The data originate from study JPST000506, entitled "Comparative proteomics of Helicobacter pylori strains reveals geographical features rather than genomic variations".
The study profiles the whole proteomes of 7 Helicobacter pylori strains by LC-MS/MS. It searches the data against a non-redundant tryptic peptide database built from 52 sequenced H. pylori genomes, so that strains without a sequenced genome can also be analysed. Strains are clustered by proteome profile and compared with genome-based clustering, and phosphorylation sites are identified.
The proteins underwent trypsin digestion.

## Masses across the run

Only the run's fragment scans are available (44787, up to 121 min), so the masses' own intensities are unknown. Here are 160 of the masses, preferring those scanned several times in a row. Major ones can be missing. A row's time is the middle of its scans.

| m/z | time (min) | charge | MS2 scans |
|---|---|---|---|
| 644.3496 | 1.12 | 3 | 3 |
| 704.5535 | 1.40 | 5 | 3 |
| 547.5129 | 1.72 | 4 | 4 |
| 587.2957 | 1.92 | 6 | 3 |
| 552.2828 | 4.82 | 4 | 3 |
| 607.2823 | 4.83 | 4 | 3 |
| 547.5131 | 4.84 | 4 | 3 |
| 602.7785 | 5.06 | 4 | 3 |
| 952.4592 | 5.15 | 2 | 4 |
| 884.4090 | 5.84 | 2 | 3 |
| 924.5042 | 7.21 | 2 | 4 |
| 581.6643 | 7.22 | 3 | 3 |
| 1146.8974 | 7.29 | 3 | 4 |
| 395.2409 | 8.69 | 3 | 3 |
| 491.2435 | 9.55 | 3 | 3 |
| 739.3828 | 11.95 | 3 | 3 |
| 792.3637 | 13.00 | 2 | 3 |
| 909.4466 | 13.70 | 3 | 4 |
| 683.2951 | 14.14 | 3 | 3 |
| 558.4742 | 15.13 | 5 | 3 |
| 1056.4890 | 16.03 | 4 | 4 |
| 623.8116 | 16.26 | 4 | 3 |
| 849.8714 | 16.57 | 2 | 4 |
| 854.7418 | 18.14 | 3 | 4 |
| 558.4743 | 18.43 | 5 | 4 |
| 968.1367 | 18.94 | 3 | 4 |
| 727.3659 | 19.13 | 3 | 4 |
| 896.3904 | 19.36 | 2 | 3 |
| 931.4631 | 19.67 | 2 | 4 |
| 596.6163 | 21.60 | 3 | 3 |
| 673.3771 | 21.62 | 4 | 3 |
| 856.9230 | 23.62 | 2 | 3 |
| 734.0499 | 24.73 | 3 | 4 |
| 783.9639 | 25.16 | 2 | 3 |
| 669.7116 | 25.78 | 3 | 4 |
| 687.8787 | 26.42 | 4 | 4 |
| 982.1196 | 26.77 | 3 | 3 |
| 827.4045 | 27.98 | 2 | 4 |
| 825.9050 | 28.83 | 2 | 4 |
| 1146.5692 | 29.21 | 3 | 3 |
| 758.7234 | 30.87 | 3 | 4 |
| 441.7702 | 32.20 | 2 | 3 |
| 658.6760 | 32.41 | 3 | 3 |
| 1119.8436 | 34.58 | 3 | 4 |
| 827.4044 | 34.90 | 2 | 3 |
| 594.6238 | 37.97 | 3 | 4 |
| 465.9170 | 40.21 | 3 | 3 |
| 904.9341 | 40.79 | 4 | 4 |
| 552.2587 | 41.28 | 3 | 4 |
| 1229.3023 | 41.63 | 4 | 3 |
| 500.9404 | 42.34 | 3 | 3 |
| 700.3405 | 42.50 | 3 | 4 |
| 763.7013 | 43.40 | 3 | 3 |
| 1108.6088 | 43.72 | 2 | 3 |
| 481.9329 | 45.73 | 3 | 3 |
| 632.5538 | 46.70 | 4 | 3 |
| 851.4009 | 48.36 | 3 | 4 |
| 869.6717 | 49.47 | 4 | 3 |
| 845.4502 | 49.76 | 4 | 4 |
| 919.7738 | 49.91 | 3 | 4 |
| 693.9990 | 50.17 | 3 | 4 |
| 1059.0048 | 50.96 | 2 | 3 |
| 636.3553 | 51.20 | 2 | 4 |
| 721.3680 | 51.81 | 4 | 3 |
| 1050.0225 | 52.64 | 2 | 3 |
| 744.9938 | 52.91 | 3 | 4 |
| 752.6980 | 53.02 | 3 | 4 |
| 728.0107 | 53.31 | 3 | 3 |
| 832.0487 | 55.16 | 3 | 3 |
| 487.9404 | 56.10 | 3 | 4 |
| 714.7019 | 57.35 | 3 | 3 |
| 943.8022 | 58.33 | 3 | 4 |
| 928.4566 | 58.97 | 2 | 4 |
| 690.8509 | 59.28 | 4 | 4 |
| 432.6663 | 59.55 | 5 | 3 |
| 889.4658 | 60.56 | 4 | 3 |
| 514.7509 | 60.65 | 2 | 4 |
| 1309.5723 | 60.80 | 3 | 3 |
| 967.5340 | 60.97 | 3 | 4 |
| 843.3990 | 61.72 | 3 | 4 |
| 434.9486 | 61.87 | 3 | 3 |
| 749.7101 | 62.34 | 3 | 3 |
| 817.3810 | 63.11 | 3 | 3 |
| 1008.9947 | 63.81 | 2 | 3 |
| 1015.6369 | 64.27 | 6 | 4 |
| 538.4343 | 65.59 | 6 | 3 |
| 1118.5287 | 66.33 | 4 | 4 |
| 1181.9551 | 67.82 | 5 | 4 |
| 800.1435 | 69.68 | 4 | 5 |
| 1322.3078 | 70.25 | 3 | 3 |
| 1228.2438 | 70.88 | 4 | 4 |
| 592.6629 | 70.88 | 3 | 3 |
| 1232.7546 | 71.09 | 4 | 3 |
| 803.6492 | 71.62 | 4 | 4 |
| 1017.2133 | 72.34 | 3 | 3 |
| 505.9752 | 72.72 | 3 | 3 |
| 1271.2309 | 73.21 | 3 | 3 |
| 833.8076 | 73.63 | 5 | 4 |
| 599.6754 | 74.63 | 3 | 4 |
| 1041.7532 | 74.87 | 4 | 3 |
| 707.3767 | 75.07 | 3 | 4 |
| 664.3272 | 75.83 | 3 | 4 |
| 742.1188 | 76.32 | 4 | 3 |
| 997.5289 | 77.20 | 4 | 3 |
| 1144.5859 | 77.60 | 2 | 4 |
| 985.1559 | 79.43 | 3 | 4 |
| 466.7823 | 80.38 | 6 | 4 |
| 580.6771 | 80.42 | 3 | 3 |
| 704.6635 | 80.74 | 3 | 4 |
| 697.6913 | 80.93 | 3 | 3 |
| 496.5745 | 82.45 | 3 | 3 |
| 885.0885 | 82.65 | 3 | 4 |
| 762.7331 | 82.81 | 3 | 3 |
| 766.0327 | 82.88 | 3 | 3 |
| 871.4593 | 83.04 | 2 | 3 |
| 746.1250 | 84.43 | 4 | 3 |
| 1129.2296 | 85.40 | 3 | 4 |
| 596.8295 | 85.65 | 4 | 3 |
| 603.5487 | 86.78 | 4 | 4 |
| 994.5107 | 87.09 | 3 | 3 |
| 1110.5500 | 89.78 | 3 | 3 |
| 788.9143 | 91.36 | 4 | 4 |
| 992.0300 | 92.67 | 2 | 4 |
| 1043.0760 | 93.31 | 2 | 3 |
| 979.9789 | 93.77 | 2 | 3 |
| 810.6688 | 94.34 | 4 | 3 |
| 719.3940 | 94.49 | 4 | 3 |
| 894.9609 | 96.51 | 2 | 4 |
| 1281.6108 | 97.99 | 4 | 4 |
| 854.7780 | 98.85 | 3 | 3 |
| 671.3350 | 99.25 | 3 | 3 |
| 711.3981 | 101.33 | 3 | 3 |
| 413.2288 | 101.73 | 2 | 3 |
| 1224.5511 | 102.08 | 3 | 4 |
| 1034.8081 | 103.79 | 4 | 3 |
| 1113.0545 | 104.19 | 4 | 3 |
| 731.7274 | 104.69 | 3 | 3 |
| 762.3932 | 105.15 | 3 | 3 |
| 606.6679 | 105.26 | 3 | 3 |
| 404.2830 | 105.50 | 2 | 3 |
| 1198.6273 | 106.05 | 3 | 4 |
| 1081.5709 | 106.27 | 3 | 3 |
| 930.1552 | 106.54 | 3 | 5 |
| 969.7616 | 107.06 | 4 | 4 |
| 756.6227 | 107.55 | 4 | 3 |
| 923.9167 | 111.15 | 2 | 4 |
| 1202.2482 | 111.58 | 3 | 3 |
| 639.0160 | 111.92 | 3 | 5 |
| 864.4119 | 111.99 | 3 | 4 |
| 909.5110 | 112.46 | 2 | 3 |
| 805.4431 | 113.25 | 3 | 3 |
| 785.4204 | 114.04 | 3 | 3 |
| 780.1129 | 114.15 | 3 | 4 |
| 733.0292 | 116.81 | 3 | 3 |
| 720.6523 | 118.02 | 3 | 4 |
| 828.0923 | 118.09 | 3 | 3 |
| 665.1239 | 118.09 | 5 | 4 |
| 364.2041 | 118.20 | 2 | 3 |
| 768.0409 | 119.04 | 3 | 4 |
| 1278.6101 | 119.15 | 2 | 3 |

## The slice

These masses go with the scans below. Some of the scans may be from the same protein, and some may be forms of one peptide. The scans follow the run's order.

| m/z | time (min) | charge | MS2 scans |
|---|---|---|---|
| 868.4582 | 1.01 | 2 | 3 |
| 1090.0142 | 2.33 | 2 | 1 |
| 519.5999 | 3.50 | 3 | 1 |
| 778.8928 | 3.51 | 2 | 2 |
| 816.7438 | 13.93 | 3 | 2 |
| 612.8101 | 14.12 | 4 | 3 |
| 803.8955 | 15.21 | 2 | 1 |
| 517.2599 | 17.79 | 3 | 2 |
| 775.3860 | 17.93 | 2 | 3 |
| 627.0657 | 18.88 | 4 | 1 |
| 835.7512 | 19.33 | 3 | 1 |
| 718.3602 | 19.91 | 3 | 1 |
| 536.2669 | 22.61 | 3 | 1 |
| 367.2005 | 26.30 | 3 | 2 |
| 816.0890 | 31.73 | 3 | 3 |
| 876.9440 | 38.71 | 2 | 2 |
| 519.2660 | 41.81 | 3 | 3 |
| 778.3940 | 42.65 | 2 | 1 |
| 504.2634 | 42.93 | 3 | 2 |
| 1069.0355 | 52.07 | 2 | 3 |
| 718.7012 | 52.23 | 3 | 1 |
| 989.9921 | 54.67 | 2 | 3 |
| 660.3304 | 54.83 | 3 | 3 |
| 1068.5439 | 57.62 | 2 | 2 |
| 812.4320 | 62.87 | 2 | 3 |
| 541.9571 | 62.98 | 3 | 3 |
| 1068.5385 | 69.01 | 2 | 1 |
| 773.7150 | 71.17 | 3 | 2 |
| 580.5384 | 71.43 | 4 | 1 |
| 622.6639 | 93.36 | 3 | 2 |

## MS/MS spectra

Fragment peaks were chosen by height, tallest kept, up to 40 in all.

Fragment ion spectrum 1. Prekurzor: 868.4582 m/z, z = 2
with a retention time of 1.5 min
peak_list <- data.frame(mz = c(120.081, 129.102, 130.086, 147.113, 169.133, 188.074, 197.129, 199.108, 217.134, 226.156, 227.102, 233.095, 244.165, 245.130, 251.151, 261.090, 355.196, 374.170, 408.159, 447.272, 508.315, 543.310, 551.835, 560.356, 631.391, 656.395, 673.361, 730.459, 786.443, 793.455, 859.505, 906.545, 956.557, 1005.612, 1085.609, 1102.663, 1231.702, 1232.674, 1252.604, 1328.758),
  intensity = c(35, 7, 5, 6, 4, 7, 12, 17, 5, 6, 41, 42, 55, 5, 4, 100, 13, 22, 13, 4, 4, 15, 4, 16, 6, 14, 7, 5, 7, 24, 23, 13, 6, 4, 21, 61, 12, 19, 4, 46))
Interpretation: MEFPEPVIHIAVEPK (99%)
Protein: Elongation factor G (fusA, P56002)
Peak assignments:
- 261.090: b2
- 1102.663: y10
- 244.165: y2
- 1328.758: y12
- 233.095: a2
- 227.102: int. PE
- 120.081: immonium F
- 793.455: y7
- 374.170: int. EFP
- 199.108: int. PE-28
- 560.356: int. PVIHI
- 543.310: y5
- 656.395: y6
- 355.196: y3-18
- 408.159: b3
- 906.545: y8
- 197.129: int. PV
- 1231.702: y11
- 129.102: y1-18
- 226.156: y2-18
- 631.391: int. PVIHIA
- 147.113: y1
- 217.134: int. FP-28
- 130.086: y1-17
- 245.130: int. FP
- 447.272: int. PVIH
- 251.151: int. IH
- 169.133: int. PV-28
- 1005.612: y9
- 551.835: y10^2+

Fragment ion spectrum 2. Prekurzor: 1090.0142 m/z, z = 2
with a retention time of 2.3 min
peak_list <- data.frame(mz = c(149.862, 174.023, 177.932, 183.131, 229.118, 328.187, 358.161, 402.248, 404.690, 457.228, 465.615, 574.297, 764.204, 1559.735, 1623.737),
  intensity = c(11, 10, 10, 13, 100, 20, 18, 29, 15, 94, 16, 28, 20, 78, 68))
Interpretation: VEVEVPEEYM(ox)GDVIGDLNR (90%)
Protein: Elongation factor G (fusA, P56002)
Peak assignments:
- 229.118: b2
- 457.228: b4
- 1559.735: y14-64
- 1623.737: y14
- 402.248: y3
- 574.297: y5
- 328.187: b3
- 358.161: int. EVE

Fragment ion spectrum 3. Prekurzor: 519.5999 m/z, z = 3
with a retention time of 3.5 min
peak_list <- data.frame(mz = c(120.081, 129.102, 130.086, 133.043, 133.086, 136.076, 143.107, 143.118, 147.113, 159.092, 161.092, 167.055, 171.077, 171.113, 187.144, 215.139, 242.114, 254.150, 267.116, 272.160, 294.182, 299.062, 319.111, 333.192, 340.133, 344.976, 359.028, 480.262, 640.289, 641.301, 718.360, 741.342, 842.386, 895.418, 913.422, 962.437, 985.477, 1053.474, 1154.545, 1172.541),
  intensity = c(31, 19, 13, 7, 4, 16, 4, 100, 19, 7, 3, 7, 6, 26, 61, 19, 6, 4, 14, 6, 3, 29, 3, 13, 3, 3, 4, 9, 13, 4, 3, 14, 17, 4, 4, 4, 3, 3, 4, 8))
Interpretation: GITITSAATTC(cam)FWK (99%)
Protein: Elongation factor G (fusA, P56002)
Peak assignments:
- 143.118: a2
- 187.144: int. IT-28
- 120.081: immonium F
- 171.113: b2
- 129.102: y1-18
- 147.113: y1
- 215.139: int. IT
- 842.386: y6
- 741.342: y5
- 333.192: y2
- 130.086: y1-17
- 640.289: y4
- 480.262: y3
- 1172.541: y10
- 159.092: immonium W
- 133.043: immonium C(cam)
- 272.160: b3
- 913.422: y7
- 254.150: b3-18
- 895.418: y7-18
- 1053.474: y9-18

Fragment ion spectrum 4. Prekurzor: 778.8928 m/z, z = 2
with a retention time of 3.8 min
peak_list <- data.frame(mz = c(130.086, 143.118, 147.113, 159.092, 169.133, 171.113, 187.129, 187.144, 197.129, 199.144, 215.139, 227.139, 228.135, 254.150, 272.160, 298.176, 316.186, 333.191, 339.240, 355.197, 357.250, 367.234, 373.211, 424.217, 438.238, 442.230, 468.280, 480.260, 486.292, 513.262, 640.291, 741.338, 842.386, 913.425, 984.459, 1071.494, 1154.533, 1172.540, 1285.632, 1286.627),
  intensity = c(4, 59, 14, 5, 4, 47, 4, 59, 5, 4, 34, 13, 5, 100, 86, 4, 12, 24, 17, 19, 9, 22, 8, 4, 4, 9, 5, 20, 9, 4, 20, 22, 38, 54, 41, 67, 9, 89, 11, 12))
The same neutral mass as scan 3, in a different charge state and at about the same time. Recurring here: that scan's y1, y2, y3, y4, y5, y6, y7 and y10.
Interpretation: GITITSAATTC(cam)FWK (99%)
Protein: Elongation factor G (fusA, P56002)
Peak assignments:
- 254.150: b3-18
- 1172.540: y10
- 272.160: b3
- 1071.494: y9
- 187.144: int. IT-28
- 143.118: a2
- 913.425: y7
- 171.113: b2
- 984.459: y8
- 842.386: y6
- 215.139: int. IT
- 333.191: y2
- 367.234: b4-18
- 741.338: y5
- 480.260: y3
- 640.291: y4
- 147.113: y1
- 1286.627: y11 isotope
- 316.186: int. TIT
- 1285.632: y11
- 1154.533: y10-18
- 486.292: b5
- 373.211: int. ITSA
- 197.129: int. IT-18
- 468.280: b5-18
- 159.092: immonium W
- 298.176: int. TIT-18
- 130.086: y1-17

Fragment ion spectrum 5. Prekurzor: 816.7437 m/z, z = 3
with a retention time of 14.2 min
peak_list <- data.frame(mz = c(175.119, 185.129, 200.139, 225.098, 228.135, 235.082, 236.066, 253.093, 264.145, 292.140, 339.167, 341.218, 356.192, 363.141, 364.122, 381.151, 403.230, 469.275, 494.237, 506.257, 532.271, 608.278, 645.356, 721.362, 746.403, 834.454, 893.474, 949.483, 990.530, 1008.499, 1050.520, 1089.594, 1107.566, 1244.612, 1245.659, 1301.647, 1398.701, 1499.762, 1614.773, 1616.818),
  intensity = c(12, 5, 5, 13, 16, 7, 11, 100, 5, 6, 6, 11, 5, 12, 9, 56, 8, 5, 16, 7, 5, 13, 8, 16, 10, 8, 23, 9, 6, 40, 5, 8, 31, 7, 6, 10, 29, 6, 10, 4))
Interpretation: DHQINLIDTPGHVDFTIEVER (99%)
Protein: Elongation factor G (fusA, P56002)
Peak assignments:
- 253.093: b2
- 381.151: b3
- 1008.499: y8
- 1107.566: y9
- 1398.701: y12
- 893.474: y7
- 721.362: b6
- 494.237: b4
- 228.135: int. IN
- 608.278: b5
- 225.098: a2
- 363.141: b3-18
- 175.119: y1
- 341.218: int. INL
- 1614.773: y14
- 1301.647: y11
- 746.403: y6
- 364.122: b3-17
- 403.230: y3
- 645.356: y5
- 834.454: b7
- 235.082: b2-18
- 292.140: int. PGH
- 200.139: int. IN-28
- 532.271: y4
- 1050.520: b9
- 469.275: int. QINL
- 356.192: int. QIN

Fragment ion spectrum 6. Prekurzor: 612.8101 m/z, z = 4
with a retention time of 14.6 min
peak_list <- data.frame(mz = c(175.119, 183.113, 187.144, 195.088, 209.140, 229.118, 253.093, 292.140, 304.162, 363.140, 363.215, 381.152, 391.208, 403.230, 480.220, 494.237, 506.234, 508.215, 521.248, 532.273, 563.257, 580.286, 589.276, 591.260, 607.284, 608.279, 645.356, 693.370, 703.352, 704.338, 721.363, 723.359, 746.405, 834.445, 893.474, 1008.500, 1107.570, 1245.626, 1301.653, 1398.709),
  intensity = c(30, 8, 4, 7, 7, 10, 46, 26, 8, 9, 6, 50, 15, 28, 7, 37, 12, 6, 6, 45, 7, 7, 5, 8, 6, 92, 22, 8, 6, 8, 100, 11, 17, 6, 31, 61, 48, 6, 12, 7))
Same neutral mass as scan 5, in a different charge state and at about the same time. Recurring here: that scan's y4, y5, y6, y7, y8, y9, y11 and y12.
Interpretation: DHQINLIDTPGHVDFTIEVER (99%)
Protein: Elongation factor G (fusA, P56002)
Peak assignments:
- 721.363: b6
- 608.279: b5
- 1008.500: y8
- 381.152: b3
- 1107.570: y9
- 253.093: b2
- 532.273: y4
- 494.237: b4
- 893.474: y7
- 175.119: y1
- 403.230: y3
- 292.140: int. PGH
- 645.356: y5
- 746.405: y6
- 391.208: int. PGHV
- 506.234: int. PGHVD
- 1301.653: y11
- 229.118: int. ID
- 363.140: b3-18
- 704.338: b6-17
- 304.162: y2
- 693.370: a6
- 1398.709: y12
- 580.286: a5
- 195.088: int. GH
- 703.352: b6-18
- 834.445: b7

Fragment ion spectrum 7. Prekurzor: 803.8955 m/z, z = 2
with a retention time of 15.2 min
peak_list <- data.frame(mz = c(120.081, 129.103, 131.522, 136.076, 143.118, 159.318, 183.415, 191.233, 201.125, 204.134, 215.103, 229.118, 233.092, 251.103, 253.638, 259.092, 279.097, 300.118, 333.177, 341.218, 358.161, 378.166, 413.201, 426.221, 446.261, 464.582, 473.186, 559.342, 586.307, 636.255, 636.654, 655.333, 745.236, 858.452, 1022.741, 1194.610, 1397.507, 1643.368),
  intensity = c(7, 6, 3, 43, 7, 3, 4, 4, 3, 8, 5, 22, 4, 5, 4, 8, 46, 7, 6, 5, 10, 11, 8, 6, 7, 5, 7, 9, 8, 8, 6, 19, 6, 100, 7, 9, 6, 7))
Interpretation: YDVEEIPSDLLE(cam)K (50%); or YDVEEIPSDLLEK(cam) (20%); or something else (30%)
The site of the modification is ambiguous.
Protein: Elongation factor G (fusA, P56002), if the peptide is right
Peak assignments (best match):
- 858.452: y7
- 279.097: b2
- 136.076: immonium Y
- 229.118: int. VE
- 378.166: b3
- 358.161: int. VEE
- 559.342: y4
- 636.255: b5
- 259.092: int. EE
- 413.201: int. IPSD
- 446.261: y3
- 473.186: int. DVEE
- 300.118: int. PSD
- 129.103: y1-18
- 333.177: y2
- 251.103: a2
- 215.103: int. DV
- 201.125: int. VE-28

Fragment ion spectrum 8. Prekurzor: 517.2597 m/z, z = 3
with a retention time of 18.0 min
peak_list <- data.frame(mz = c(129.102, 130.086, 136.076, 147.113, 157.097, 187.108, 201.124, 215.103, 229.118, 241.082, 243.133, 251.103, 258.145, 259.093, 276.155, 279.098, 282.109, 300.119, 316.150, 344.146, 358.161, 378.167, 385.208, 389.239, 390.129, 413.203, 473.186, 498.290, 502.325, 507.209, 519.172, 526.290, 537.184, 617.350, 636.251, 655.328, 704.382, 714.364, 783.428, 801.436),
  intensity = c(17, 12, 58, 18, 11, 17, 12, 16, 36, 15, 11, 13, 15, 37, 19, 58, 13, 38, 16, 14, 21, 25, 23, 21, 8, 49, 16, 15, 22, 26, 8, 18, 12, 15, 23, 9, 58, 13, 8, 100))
Interpretation: YDVEEIPSDLLEK (99%)
Protein: Elongation factor G (fusA, P56002)
Peak assignments:
- 801.436: y7
- 704.382: y6
- 279.098: b2
- 136.076: immonium Y
- 413.203: int. IPSD
- 300.119: int. PSD
- 259.093: int. EE
- 229.118: int. VE
- 507.209: b4
- 378.167: b3
- 636.251: b5
- 502.325: y4
- 358.161: int. VEE
- 389.239: y3
- 276.155: y2
- 147.113: y1
- 526.290: int. PSDLL
- 187.108: int. DV-28
- 129.102: y1-18
- 473.186: int. DVEE
- 215.103: int. DV
- 316.150: int. SDL
- 241.082: int. EE-18
- 617.350: y5
- 258.145: y2-18
- 344.146: int. DVE
- 282.109: int. PSD-18
- 251.103: a2
- 201.124: int. VE-28
- 130.086: y1-17
- 243.133: int. EI
- 655.328: int. PSDLLE
- 783.428: y7-18

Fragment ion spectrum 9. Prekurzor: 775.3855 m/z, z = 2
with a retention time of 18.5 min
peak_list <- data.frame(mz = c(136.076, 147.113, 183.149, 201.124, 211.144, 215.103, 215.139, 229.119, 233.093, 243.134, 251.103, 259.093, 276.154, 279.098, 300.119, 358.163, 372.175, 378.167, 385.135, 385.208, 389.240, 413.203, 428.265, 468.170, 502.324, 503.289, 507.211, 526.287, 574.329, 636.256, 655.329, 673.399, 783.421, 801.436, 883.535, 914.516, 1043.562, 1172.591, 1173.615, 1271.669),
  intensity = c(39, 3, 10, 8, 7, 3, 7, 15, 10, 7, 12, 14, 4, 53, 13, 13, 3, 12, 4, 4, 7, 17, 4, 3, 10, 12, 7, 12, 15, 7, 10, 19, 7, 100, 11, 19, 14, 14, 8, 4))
The same neutral mass as scan 8, at another charge and at about the same time. The peaks in common include that scan's b3, b4, b5, y1, y2, y3, y4 and y7.
Interpretation: YDVEEIPSDLLEK (99%)
Protein: Elongation factor G (fusA, P56002)
Peak assignments:
- 801.436: y7
- 279.098: b2
- 136.076: immonium Y
- 914.516: y8
- 413.203: int. IPSD
- 229.119: int. VE
- 1043.562: y9
- 259.093: int. EE
- 358.163: int. VEE
- 300.119: int. PSD
- 251.103: a2
- 378.167: b3
- 526.287: int. PSDLL
- 502.324: y4
- 655.329: int. PSDLLE
- 183.149: int. IP-28
- 201.124: int. VE-28
- 215.139: int. EI-28
- 243.134: int. EI
- 507.211: b4
- 636.256: b5
- 389.240: y3
- 783.421: y7-18
- 211.144: int. IP
- 1271.669: y11
- 276.154: y2
- 372.175: int. EEI
- 215.103: int. DV
- 147.113: y1

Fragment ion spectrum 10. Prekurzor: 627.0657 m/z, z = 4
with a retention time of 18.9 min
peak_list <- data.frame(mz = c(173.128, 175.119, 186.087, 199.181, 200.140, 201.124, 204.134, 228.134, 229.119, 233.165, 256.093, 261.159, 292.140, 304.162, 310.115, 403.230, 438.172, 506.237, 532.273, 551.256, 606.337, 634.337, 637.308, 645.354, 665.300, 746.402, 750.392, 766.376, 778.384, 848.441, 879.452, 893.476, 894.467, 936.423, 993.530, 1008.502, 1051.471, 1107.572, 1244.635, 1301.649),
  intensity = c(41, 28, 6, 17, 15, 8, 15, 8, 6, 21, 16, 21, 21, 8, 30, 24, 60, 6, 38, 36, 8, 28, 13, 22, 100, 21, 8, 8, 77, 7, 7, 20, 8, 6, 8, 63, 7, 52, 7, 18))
Compared with scan 6, this peptide measures about 57.02 Da heavier. The peaks in common include scan 6's y3, y4, y5, y6, y7, y8, y9 and y11. Shifted by that mass: scan 6's b2 to 310.115, b3 to 438.172, b4 to 551.256, b5 to 665.300, b6 to 778.384.
Interpretation: (cam)-DHQINLIDTPGHVDFTIEVER (70%); or DH(cam)QINLIDTPGHVDFTIEVER (5%); or something else (25%)
The site of the modification is ambiguous.
Protein: Elongation factor G (fusA, P56002), if the peptide is right
Peak assignments (best match):
- 665.300: b5
- 778.384: b6
- 1008.502: y8
- 438.172: b3
- 1107.572: y9
- 532.273: y4
- 551.256: b4
- 310.115: b2
- 175.119: y1
- 403.230: y3
- 645.354: y5
- 746.402: y6
- 292.140: int. PGH
- 893.476: y7
- 1301.649: y11
- 200.140: int. IN-28
- 637.308: a5
- 228.134: int. IN
- 304.162: y2
- 750.392: a6
- 201.124: int. ID-28
- 1244.635: y10
- 506.237: int. PGHVD
- 229.119: int. ID

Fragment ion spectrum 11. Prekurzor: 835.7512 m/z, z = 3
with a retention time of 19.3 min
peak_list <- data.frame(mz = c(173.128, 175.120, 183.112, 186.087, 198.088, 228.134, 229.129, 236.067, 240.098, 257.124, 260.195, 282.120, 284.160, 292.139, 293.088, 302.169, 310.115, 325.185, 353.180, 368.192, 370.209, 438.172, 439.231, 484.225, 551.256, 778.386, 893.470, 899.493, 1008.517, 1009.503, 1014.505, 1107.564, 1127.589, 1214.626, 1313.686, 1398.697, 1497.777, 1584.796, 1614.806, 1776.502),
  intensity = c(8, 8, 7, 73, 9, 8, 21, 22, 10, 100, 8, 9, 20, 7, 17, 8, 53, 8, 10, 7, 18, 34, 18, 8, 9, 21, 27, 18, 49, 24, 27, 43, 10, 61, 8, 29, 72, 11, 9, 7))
Interpretation: (cam)-DHQINLIDTPGHVDFTIEVER (40%); or DH(cam)QINLIDTPGHVDFTIEVER (30%); or D(cam)HQINLIDTPGHVDFTIEVER (5%); or something else (25%)
The site of the modification is ambiguous.
Protein: Elongation factor G (fusA, P56002), if the peptide is right
Peak assignments (best match):
- 310.115: b2
- 1008.517: y8
- 1107.564: b9
- 438.172: b3
- 1398.697: b12
- 893.470: y7
- 778.386: b6
- 282.120: a2
- 551.256: b4
- 1614.806: y14
- 175.120: y1
- 292.139: int. PGH

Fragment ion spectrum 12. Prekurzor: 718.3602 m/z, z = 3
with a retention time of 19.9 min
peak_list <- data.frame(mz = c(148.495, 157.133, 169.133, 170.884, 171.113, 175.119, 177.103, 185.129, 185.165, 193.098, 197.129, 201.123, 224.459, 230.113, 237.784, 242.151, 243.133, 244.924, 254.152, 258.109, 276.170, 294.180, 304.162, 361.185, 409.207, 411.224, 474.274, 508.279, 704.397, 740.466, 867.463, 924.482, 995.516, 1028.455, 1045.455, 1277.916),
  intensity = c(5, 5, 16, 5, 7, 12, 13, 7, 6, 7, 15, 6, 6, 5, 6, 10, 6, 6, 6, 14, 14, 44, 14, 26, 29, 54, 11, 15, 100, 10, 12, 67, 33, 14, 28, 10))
Interpretation: GIQEAM(ox)QN(deam)GVLAGYPVVDFK (80%); or something else (20%)
Protein: Elongation factor G (fusA, P56002), if the peptide is right
Peak assignments:
- 704.397: y6
- 924.482: y8
- 411.224: int. PVVD
- 294.180: y2
- 995.516: y9
- 409.207: y3
- 1045.455: b10
- 169.133: int. PV-28
- 508.279: y4
- 197.129: int. PV
- 276.170: y2-18
- 258.109: int. QE
- 867.463: y7
- 242.151: int. IQ
- 185.129: int. LA
- 171.113: b2
- 230.113: int. QE-28
- 157.133: int. LA-28

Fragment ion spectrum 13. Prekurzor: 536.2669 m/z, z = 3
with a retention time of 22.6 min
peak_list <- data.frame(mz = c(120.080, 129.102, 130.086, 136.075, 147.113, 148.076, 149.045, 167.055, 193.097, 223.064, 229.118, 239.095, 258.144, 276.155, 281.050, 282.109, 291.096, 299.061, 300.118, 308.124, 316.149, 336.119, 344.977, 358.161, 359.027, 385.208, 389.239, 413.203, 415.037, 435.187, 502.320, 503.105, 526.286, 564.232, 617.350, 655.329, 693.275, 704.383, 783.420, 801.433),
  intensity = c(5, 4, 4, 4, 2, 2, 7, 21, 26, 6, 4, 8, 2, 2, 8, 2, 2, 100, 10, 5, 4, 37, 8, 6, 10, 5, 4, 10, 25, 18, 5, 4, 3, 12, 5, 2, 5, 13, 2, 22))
Relative to scan 8, the neutral mass is about 57.02 Da heavier. The peaks in common include scan 8's y1, y2, y3, y4, y5, y6 and y7. Shifted by that mass: that scan's b2 to 336.119, b3 to 435.187, b4 to 564.232, b5 to 693.275.
Interpretation: (cam)-YDVEEIPSDLLEK (75%); or something else (25%)
Protein: Elongation factor G (fusA, P56002), if the peptide is right
Peak assignments:
- 336.119: b2
- 193.097: a1
- 801.433: y7
- 435.187: b3
- 704.383: y6
- 564.232: b4
- 300.118: int. PSD
- 413.203: int. IPSD
- 358.161: int. VEE
- 693.275: b5
- 308.124: a2
- 502.320: y4
- 617.350: y5
- 129.102: y1-18
- 136.075: immonium Y
- 316.149: int. SDL
- 389.239: y3
- 130.086: y1-17
- 229.118: int. VE
- 526.286: int. PSDLL
- 147.113: y1
- 258.144: y2-18
- 276.155: y2
- 655.329: int. PSDLLE
- 783.420: y7-18
- 282.109: int. PSD-18

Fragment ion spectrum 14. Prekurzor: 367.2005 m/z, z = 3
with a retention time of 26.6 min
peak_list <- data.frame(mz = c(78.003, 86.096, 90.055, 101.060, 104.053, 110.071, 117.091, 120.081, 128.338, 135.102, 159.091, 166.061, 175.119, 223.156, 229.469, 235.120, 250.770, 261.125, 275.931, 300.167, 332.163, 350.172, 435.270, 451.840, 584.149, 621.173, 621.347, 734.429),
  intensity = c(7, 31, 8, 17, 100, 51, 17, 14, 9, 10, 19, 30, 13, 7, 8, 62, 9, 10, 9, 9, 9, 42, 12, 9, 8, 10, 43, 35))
Interpretation: MPHLWFLR (99%)
Protein: Lipid A biosynthesis lauroyl acyltransferase (HGK51_01440, A0ABD7CBL6)
Peak assignments:
- 104.053: immonium M
- 235.120: int. PH
- 110.071: immonium H
- 621.347: y4
- 734.429: y5
- 86.096: immonium L/I
- 159.091: immonium W
- 120.081: immonium F
- 175.119: y1
- 435.270: y3

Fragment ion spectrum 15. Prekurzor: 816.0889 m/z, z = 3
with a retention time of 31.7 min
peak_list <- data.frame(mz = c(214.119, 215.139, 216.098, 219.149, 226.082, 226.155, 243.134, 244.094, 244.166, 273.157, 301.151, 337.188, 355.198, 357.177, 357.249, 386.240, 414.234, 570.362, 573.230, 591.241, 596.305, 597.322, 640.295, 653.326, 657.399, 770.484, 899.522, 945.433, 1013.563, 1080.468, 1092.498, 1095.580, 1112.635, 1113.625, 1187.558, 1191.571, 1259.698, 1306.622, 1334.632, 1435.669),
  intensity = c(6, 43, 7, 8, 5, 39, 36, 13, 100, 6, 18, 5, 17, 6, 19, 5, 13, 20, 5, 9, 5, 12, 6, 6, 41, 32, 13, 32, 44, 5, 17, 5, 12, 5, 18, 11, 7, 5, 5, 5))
Interpretation: LEPKEPGSGYEFVNEISGGVIPK (99%)
Protein: Elongation factor G (fusA, P56002)
Peak assignments:
- 244.166: y2
- 1013.563: y10
- 215.139: a2
- 657.399: y7
- 226.155: y2-18
- 243.134: b2
- 770.484: y8
- 570.362: y6
- 357.249: y3
- 1187.558: b11
- 301.151: int. SGGV
- 355.198: int. EPK
- 899.522: y9
- 244.094: int. NE
- 597.322: b5
- 1112.635: y11
- 591.241: int. PGSGYE
- 1259.698: y12
- 216.098: int. NE-28
- 214.119: int. VN
- 357.177: int. NEI
- 596.305: int. PKEPGS
- 337.188: int. EPK-18
- 226.082: int. NE-18
- 1334.632: b12

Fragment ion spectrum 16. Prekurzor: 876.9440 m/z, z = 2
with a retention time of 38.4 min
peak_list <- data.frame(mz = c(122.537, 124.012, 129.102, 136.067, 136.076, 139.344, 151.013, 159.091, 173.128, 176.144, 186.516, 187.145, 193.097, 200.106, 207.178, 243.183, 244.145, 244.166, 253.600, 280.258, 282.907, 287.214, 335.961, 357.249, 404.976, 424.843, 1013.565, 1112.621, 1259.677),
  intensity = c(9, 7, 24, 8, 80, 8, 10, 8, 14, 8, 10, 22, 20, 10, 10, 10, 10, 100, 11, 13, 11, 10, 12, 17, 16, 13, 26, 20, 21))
Compared with scan 15, the neutral mass is about 693.37 Da lighter. Shared peaks include scan 15's y2, y3, y10, y11 and y12.
Interpretation: GSGYEFVNEISGGVIPK (90%)
Protein: Elongation factor G (fusA, P56002)
Peak assignments:
- 244.166: y2
- 136.076: immonium Y
- 1013.565: y10
- 129.102: y1-18
- 1259.677: y12
- 1112.621: y11
- 357.249: y3

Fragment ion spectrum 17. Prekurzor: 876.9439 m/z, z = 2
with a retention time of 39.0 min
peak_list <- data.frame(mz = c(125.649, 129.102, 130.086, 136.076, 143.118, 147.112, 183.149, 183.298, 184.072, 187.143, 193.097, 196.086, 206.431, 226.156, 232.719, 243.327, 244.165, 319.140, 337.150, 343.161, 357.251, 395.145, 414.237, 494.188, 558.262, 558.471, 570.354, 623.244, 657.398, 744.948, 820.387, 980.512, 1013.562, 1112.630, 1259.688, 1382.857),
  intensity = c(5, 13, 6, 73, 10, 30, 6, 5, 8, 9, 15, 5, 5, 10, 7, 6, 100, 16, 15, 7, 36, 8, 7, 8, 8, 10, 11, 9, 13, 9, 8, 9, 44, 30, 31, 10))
Same precursor as scan 16. Shared peaks include that scan's y2, y3, y10, y11 and y12.
Interpretation: GSGYEFVNEISGGVIPK (99%)
Protein: Elongation factor G (fusA, P56002)
Peak assignments:
- 244.165: y2
- 136.076: immonium Y
- 1013.562: y10
- 357.251: y3
- 1259.688: y12
- 147.112: y1
- 1112.630: y11
- 129.102: y1-18
- 657.398: y7
- 226.156: y2-18
- 623.244: b6-18
- 494.188: b5
- 184.072: b3-18
- 343.161: int. VNE
- 130.086: y1-17

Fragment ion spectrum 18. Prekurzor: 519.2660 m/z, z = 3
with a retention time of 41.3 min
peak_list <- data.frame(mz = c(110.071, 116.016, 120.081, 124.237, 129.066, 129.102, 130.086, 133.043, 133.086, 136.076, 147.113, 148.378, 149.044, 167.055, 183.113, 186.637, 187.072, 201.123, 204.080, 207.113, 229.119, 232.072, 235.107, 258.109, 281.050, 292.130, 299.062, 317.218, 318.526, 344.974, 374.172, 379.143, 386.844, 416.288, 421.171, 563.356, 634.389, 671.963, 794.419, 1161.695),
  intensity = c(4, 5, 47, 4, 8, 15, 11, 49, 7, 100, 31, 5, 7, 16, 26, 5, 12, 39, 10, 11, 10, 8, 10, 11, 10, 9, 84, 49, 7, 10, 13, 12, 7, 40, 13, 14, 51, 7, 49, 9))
Interpretation: EVYAGEIC(cam)AFVGLK (99%)
Protein: Elongation factor G (fusA, P56002)
Peak assignments:
- 136.076: immonium Y
- 634.389: y6
- 317.218: y3
- 794.419: y7
- 133.043: immonium C(cam)
- 120.081: immonium F
- 416.288: y4
- 201.123: a2
- 147.113: y1
- 129.102: y1-18
- 563.356: y5
- 421.171: int. YAGE
- 374.172: b3-18
- 379.143: int. C(cam)AF
- 187.072: int. GE
- 258.109: int. AGE
- 130.086: y1-17
- 207.113: int. YA-28
- 204.080: int. C(cam)A-28
- 229.119: b2
- 235.107: int. YA
- 292.130: int. YAG
- 129.066: int. AG
- 232.072: int. C(cam)A

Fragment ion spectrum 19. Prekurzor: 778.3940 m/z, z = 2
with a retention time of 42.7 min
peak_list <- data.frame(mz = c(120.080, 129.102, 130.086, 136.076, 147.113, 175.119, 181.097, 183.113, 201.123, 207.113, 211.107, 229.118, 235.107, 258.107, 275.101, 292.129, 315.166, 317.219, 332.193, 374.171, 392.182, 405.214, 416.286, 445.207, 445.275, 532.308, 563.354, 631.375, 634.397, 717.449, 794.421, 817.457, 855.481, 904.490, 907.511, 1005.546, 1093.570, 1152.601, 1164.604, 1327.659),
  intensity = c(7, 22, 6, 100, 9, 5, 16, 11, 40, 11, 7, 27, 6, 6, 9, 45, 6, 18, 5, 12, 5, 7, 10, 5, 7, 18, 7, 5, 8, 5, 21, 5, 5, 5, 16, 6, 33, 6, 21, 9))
The same neutral mass as scan 18, in a different charge state. The peaks in common include that scan's b2, y1, y3, y4, y5, y6 and y7.
Interpretation: EVYAGEIC(cam)AFVGLK (99%)
Protein: Elongation factor G (fusA, P56002)
Peak assignments:
- 136.076: immonium Y
- 292.129: int. YAG
- 201.123: a2
- 1093.570: y10
- 229.118: b2
- 129.102: y1-18
- 1164.604: y11
- 794.421: y7
- 317.219: y3
- 907.511: y8
- 374.171: b3-18
- 207.113: int. YA-28
- 416.286: y4
- 147.113: y1
- 1327.659: y12
- 634.397: y6
- 120.080: immonium F
- 563.354: y5
- 211.107: b2-18
- 235.107: int. YA
- 130.086: y1-17
- 258.107: int. AGE
- 392.182: b3
- 445.207: b4-18

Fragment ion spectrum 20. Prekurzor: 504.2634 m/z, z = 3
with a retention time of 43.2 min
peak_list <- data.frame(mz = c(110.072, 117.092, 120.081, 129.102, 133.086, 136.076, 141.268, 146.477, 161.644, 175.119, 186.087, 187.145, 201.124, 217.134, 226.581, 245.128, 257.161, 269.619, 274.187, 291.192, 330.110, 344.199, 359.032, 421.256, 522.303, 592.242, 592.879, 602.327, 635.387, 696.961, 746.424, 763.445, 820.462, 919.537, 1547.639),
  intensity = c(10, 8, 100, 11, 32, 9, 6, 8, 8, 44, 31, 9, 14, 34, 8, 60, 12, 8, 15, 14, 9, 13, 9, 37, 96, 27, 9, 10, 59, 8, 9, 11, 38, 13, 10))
Interpretation: MTDPFVGQLTFVR (99%)
Protein: Elongation factor G (fusA, P56002)
Peak assignments:
- 120.081: immonium F
- 522.303: y4
- 245.128: int. PF
- 635.387: y5
- 175.119: y1
- 820.462: y7
- 421.256: y3
- 217.134: int. PF-28
- 186.087: int. GQ
- 592.242: b5
- 274.187: y2
- 919.537: y8
- 344.199: int. PFV
- 257.161: y2-17
- 763.445: y6
- 746.424: y6-17
- 330.110: b3-18

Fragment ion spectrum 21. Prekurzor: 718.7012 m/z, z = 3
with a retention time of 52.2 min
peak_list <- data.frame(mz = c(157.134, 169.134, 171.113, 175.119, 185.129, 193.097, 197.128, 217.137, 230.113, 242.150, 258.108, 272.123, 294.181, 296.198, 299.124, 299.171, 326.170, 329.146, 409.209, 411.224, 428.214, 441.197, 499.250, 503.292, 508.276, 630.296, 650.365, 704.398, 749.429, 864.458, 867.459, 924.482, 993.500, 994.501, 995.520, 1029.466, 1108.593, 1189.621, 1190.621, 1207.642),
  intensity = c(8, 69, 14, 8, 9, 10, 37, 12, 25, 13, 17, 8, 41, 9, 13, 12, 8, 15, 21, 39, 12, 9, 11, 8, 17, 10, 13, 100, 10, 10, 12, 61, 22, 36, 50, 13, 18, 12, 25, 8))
Interpretation: GIQEAM(ox)QNGVLAGYPVVDFK with an M+2 precursor (95%)
Protein: Elongation factor G (fusA, P56002)
Peak assignments:
- 704.398: y6
- 169.134: int. PV-28
- 924.482: y8
- 995.520: y9
- 294.181: y2
- 411.224: int. PVVD
- 197.128: int. PV
- 230.113: int. QE-28
- 409.209: y3
- 508.276: y4
- 258.108: int. QE
- 329.146: int. QEA
- 171.113: b2
- 242.150: int. IQ
- 299.171: b3
- 428.214: b4
- 867.459: y7
- 499.250: b5
- 185.129: int. LA
- 296.198: int. PVV
- 157.134: int. LA-28

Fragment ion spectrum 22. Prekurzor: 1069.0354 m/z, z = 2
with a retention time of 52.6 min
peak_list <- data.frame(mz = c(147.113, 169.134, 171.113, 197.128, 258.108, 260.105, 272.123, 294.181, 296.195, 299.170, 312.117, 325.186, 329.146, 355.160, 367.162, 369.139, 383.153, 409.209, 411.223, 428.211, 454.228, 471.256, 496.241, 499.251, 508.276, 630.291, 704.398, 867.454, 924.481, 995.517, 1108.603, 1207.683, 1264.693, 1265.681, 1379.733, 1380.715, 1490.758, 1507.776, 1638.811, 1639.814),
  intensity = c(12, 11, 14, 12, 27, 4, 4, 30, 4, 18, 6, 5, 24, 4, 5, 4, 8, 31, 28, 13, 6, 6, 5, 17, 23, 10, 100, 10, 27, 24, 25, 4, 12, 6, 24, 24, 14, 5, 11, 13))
Interpretation: GIQEAMQN(deam)GVLAGYPVVDFK (98%)
Protein: Elongation factor G (fusA, P56002)
Peak assignments:
- 704.398: y6
- 409.209: y3
- 294.181: y2
- 411.223: int. PVVD
- 258.108: int. QE
- 924.481: y8
- 1108.603: y10
- 329.146: int. QEA
- 995.517: y9
- 508.276: y4
- 299.170: b3
- 499.251: b5
- 1490.758: y14-17
- 171.113: b2
- 1639.814: y15 isotope
- 428.211: b4
- 197.128: int. PV
- 147.113: y1
- 1264.693: y12
- 1638.811: y15
- 169.134: int. PV-28
- 867.454: y7
- 630.291: b6
- 471.256: a5
- 1507.776: y14
- 260.105: int. MQ
- 296.195: int. PVV
- 272.123: int. N(deam)GV

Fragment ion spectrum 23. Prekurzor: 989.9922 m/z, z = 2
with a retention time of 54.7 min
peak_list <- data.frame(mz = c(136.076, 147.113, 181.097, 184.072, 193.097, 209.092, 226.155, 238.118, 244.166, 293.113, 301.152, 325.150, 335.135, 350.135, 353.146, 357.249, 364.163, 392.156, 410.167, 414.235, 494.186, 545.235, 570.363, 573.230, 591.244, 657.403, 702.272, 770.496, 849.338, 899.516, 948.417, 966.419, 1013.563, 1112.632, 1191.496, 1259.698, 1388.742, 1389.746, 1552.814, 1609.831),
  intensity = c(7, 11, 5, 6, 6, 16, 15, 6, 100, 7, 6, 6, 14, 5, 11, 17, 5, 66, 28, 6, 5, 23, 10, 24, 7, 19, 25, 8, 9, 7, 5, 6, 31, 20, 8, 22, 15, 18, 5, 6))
Against scan 16, the neutral mass is about 226.10 Da heavier. Recurring here: scan 16's y2, y3, y10, y11 and y12.
Interpretation: EPGSGYEFVNEISGGVIPK (99%)
Protein: Elongation factor G (fusA, P56002)
Peak assignments:
- 244.166: y2
- 1013.563: y10
- 410.167: b5-18
- 702.272: b7-18
- 573.230: b6-18
- 1259.698: y12
- 1112.632: y11
- 1389.746: y13 isotope
- 357.249: y3
- 209.092: b2-18
- 1388.742: y13
- 226.155: y2-18
- 147.113: y1
- 353.146: b4-18
- 570.363: y6
- 849.338: b8-18
- 1191.496: b11-18
- 293.113: int. YE
- 136.076: immonium Y
- 591.244: b6
- 899.516: y9
- 301.152: int. SGGV
- 966.419: b9
- 948.417: b9-18
- 350.135: int. GYE

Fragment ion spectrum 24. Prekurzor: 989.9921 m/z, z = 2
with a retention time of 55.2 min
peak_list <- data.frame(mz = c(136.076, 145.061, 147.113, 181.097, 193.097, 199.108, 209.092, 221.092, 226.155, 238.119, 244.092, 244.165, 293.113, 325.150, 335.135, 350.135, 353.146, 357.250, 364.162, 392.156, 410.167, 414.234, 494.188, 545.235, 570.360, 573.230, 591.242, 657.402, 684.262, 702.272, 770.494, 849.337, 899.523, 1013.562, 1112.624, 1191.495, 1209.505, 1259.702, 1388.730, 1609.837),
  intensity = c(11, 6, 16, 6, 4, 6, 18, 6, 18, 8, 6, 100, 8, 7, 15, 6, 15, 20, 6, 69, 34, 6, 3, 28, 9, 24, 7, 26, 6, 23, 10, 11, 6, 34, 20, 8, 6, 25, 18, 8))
Same precursor as scan 23. The peaks in common include scan 23's y2, y3, y6, y9, y10, y11, y12 and y13.
Interpretation: EPGSGYEFVNEISGGVIPK (99%)
Protein: Elongation factor G (fusA, P56002)
Peak assignments:
- 244.165: y2
- 1013.562: y10
- 410.167: b5-18
- 657.402: y7
- 1259.702: y12
- 573.230: b6-18
- 702.272: b7-18
- 357.250: y3
- 1112.624: y11
- 209.092: b2-18
- 226.155: y2-18
- 1388.730: y13
- 147.113: y1
- 353.146: b4-18
- 136.076: immonium Y
- 849.337: b8-18
- 570.360: y6
- 293.113: int. YE
- 1191.495: b11-18
- 591.242: b6
- 199.108: a2
- 350.135: int. GYE
- 244.092: int. NE
- 1209.505: b11
- 899.523: y9
- 221.092: int. GY
- 145.061: int. GS
- 193.097: int. GY-28

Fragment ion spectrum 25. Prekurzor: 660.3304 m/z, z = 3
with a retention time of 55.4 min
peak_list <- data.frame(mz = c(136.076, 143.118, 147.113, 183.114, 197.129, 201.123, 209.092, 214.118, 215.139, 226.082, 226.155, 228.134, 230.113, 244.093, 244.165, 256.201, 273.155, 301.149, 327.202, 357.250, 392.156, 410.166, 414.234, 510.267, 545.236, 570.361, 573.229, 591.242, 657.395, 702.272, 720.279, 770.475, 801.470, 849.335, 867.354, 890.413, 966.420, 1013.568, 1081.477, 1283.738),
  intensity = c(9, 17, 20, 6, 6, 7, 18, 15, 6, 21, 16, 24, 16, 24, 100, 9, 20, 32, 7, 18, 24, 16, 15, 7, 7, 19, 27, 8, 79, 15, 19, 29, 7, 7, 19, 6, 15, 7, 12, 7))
The same neutral mass as scan 24, at another charge and at about the same time. Recurring here: scan 24's b6, y1, y2, y3, y6, y7 and y10.
Interpretation: EPGSGYEFVNEISGGVIPK (99%)
Protein: Elongation factor G (fusA, P56002)
Peak assignments:
- 244.165: y2
- 657.395: y7
- 301.149: int. SGGV
- 770.475: y8
- 573.229: b6-18
- 244.093: int. NE
- 226.082: int. NE-18
- 147.113: y1
- 570.361: y6
- 867.354: b8
- 720.279: b7
- 357.250: y3
- 209.092: b2-18
- 226.155: y2-18
- 410.166: b5-18
- 214.118: int. VN
- 966.420: b9
- 702.272: b7-18
- 136.076: immonium Y
- 591.242: b6
- 201.123: int. IS
- 849.335: b8-18
- 327.202: int. GGVI
- 1013.568: y10
- 183.114: int. IS-18

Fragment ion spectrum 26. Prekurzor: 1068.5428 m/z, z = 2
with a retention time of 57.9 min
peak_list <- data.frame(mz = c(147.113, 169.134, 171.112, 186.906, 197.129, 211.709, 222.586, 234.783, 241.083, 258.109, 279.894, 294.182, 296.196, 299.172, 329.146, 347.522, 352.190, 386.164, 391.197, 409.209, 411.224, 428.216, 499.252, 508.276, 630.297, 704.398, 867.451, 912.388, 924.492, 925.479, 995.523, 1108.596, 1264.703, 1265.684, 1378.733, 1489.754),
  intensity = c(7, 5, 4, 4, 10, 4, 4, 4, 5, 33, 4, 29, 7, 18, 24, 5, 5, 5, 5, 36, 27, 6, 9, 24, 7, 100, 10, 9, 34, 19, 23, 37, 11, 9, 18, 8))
Relative to scan 22, the neutral mass is about 0.99 Da lighter. Recurring here: scan 22's y3, y4, y6, y7, y8, y9, y10 and y12.
Interpretation: GIQEAMQNGVLAGYPVVDFK (99%)
Protein: Elongation factor G (fusA, P56002)
Peak assignments:
- 704.398: y6
- 1108.596: y10
- 409.209: y3
- 924.492: y8
- 258.109: int. QE
- 294.182: y2
- 411.224: int. PVVD
- 508.276: y4
- 329.146: int. QEA
- 995.523: y9
- 1378.733: y13
- 299.172: b3
- 1264.703: y12
- 197.129: int. PV
- 867.451: y7
- 912.388: b9-17
- 499.252: b5
- 1489.754: y14-17
- 147.113: y1
- 630.297: b6
- 296.196: int. PVV
- 428.216: b4
- 169.134: int. PV-28
- 391.197: y3-18
- 171.112: b2

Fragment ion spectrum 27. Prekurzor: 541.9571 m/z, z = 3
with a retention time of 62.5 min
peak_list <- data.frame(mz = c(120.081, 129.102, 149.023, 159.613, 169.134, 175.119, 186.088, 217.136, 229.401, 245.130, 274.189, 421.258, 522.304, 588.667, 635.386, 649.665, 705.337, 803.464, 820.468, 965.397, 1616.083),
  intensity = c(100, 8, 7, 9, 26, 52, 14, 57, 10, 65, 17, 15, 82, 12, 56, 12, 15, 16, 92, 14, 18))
Relative to scan 20, the neutral mass is about 113.08 Da heavier. Recurring here: scan 20's y1, y2, y3, y4, y5 and y7. Moved by the same mass: scan 20's b5 to 705.337 (b6 here).
Interpretation: IMTDPFVGQLTFVR (99%)
Protein: Elongation factor G (fusA, P56002)
Peak assignments:
- 120.081: immonium F
- 820.468: y7
- 522.304: y4
- 245.130: b2
- 217.136: a2
- 635.386: y5
- 175.119: y1
- 274.189: y2
- 421.258: y3
- 705.337: b6
- 186.088: int. GQ

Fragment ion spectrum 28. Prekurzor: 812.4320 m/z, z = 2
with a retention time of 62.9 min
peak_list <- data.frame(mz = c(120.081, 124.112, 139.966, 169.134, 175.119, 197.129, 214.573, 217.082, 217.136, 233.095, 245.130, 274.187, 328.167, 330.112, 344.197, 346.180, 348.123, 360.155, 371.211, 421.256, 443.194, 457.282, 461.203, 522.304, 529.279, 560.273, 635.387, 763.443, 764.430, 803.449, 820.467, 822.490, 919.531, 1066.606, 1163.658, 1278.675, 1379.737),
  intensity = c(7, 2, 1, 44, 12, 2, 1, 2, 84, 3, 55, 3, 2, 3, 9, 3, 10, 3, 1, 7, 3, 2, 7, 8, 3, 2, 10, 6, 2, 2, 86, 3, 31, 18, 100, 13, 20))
Same neutral mass as scan 27, in a different charge state and at about the same time. The peaks in common include scan 27's b2, y1, y2, y3, y4, y5 and y7.
Interpretation: IMTDPFVGQLTFVR (99%)
Protein: Elongation factor G (fusA, P56002)
Peak assignments:
- 1163.658: y10
- 820.467: y7
- 217.136: a2
- 245.130: b2
- 919.531: y8
- 1379.737: y12
- 1066.606: y9
- 1278.675: y11
- 175.119: y1
- 635.387: y5
- 348.123: int. MTD
- 344.197: int. PFV
- 522.304: y4
- 461.203: b4
- 120.081: immonium F
- 421.256: y3
- 763.443: y6
- 274.187: y2
- 360.155: int. DPF
- 330.112: int. MTD-18
- 443.194: b4-18
- 346.180: b3
- 233.095: int. MT
- 529.279: int. PFVGQ
- 803.449: y7-17
- 328.167: b3-18
- 217.082: int. TD

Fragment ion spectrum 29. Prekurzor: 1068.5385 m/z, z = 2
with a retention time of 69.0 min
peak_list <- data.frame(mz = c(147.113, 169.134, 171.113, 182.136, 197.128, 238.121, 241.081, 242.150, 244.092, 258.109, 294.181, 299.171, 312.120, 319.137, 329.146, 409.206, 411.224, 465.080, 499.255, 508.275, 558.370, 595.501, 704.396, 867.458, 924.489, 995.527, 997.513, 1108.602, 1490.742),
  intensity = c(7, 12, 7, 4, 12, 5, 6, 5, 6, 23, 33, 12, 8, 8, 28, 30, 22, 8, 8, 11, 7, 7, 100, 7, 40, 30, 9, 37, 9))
Same precursor as scan 26, but 11 min later. Shared peaks include that scan's y2, y3, y4, y6, y7, y8, y9 and y10.
Interpretation: GIQEAMQNGVLAGYPVVDFK (90%)
Protein: Elongation factor G (fusA, P56002)
Peak assignments:
- 704.396: y6
- 924.489: y8
- 1108.602: y10
- 294.181: y2
- 409.206: y3
- 995.527: y9
- 329.146: int. QEA
- 258.109: int. QE
- 411.224: int. PVVD
- 197.128: int. PV
- 299.171: b3
- 169.134: int. PV-28
- 508.275: y4
- 499.255: b5
- 147.113: y1
- 867.458: y7
- 171.113: b2
- 242.150: int. IQ

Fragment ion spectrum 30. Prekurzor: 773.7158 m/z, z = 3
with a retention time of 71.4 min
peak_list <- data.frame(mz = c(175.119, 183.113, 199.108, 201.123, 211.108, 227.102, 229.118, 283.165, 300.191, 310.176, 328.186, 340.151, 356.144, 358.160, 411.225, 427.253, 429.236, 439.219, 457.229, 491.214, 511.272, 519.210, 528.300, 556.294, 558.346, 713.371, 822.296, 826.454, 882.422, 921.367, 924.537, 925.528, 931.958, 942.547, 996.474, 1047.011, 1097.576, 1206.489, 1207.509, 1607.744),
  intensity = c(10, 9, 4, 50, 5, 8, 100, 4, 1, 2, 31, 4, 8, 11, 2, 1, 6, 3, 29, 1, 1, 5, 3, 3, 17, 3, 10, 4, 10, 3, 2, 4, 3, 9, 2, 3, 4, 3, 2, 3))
Relative to scan 2, the neutral mass is about 140.11 Da heavier. The peaks in common include that scan's b2, b3 and b4.
Interpretation: VEVEVPEEYMGDVIGDLNRR (90%)
Protein: Elongation factor G (fusA, P56002)
Peak assignments:
- 229.118: b2
- 201.123: a2
- 328.186: b3
- 457.229: b4
- 558.346: y4
- 358.160: int. EVE
- 175.119: y1
- 882.422: y15^2+
- 942.547: y8
- 227.102: int. PE
- 356.144: int. PEE
- 429.236: a4
- 211.108: b2-18
- 519.210: int. PEEY
- 199.108: int. PE-28
- 340.151: int. EVE-18
- 826.454: y7-17
- 1097.576: y10-17
- 925.528: y8-17
- 713.371: y6-17
- 528.300: a5
- 439.219: b4-18
- 931.958: y16^2+
- 556.294: b5
- 924.537: y8-18
- 310.176: b3-18
- 996.474: y17^2+
- 300.191: a3
- 427.253: y3-18

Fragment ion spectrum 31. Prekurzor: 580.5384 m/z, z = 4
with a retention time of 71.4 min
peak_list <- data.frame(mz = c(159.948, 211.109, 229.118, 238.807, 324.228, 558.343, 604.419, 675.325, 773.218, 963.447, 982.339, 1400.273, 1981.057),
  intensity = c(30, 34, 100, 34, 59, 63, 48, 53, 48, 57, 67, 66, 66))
Interpretation: VEVEVPEEYMGDVIGDLNRR (60%); or something else (40%)
Protein: Elongation factor G (fusA, P56002), if the peptide is right
Peak assignments:
- 229.118: b2
- 558.343: y4
- 211.109: b2-18

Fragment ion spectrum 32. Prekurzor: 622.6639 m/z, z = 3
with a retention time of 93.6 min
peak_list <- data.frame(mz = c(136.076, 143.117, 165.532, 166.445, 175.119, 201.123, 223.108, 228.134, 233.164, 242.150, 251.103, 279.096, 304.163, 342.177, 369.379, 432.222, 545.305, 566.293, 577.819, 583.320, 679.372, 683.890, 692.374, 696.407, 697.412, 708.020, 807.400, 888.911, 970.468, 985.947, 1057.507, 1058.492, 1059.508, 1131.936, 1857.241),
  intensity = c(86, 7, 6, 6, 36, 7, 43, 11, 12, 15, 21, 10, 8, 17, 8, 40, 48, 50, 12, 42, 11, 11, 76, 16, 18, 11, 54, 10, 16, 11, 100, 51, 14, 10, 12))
Interpretation: LQLNNLLSYDFIQER (99%)
Protein: Carbonic anhydrase (cynT, Q9ZN54)
Peak assignments:
- 1057.507: y8
- 136.076: immonium Y
- 692.374: y5
- 807.400: y6
- 566.293: b5-17
- 545.305: y4
- 223.108: int. SY-28
- 583.320: b5
- 432.222: y3
- 175.119: y1
- 251.103: int. SY
- 342.177: int. LNN
- 970.468: y7
- 696.407: b6
- 242.150: b2
- 228.134: int. LN
- 679.372: b6-17
- 279.096: int. YD
- 304.163: y2
- 201.123: int. LS

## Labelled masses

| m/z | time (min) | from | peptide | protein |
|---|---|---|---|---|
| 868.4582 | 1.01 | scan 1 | MEFPEPVIHIAVEPK | fusA |
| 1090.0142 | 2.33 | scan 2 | VEVEVPEEYM(ox)GDVIGDLNR | fusA |
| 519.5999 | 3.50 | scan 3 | GITITSAATTC(cam)FWK | fusA |
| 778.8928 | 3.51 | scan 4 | GITITSAATTC(cam)FWK | fusA |
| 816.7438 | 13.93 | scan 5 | DHQINLIDTPGHVDFTIEVER | fusA |
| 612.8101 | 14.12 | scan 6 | DHQINLIDTPGHVDFTIEVER | fusA |
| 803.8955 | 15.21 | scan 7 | YDVEEIPSDLLE(cam)K (uncertain) | fusA, if the peptide is right |
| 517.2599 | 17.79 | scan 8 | YDVEEIPSDLLEK | fusA |
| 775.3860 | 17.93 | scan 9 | YDVEEIPSDLLEK | fusA |
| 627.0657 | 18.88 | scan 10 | (cam)-DHQINLIDTPGHVDFTIEVER (uncertain) | fusA, if the peptide is right |
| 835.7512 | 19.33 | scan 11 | (cam)-DHQINLIDTPGHVDFTIEVER (only a guess) | fusA, if the peptide is right |
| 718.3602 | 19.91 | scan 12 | GIQEAM(ox)QN(deam)GVLAGYPVVDFK (uncertain) | fusA, if the peptide is right |
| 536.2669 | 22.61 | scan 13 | (cam)-YDVEEIPSDLLEK (uncertain) | fusA, if the peptide is right |
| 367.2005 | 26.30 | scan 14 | MPHLWFLR | Lipid A biosynthesis lauroyl acyltransferase (A0ABD7CBL6) |
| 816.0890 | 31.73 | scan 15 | LEPKEPGSGYEFVNEISGGVIPK | fusA |
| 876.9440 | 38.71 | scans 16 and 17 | GSGYEFVNEISGGVIPK | fusA |
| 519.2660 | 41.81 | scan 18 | EVYAGEIC(cam)AFVGLK | fusA |
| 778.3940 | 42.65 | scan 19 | EVYAGEIC(cam)AFVGLK | fusA |
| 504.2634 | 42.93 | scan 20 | MTDPFVGQLTFVR | fusA |
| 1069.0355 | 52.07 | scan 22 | GIQEAMQN(deam)GVLAGYPVVDFK | fusA |
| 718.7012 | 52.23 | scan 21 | GIQEAM(ox)QNGVLAGYPVVDFK with an M+2 precursor | fusA |
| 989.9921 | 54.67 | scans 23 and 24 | EPGSGYEFVNEISGGVIPK | fusA |
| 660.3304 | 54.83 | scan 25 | EPGSGYEFVNEISGGVIPK | fusA |
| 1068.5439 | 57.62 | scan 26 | GIQEAMQNGVLAGYPVVDFK | fusA |
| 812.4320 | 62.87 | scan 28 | IMTDPFVGQLTFVR | fusA |
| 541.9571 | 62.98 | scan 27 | IMTDPFVGQLTFVR | fusA |
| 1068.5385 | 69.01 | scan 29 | GIQEAMQNGVLAGYPVVDFK | fusA |
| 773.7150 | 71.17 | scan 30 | VEVEVPEEYMGDVIGDLNRR | fusA |
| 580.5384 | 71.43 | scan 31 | VEVEVPEEYMGDVIGDLNRR (uncertain) | fusA, if the peptide is right |
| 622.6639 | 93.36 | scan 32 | LQLNNLLSYDFIQER | cynT |

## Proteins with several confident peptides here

- Scans 1, 2, 3, 4, 5, 6, 8, 9, 15, 16, 17, 18, 19, 20, 21, 22, 23, 24, 25, 26, 27, 28, 29 and 30: 13 peptides of Elongation factor G (fusA, P56002). These scans cover residues 60-94, 195-207, 316-329, 368-381, 401-415, 513-535, 544-563 and 607-626 of its 692 residues. Scans 7, 10, 11, 12, 13 and 31 may belong here too.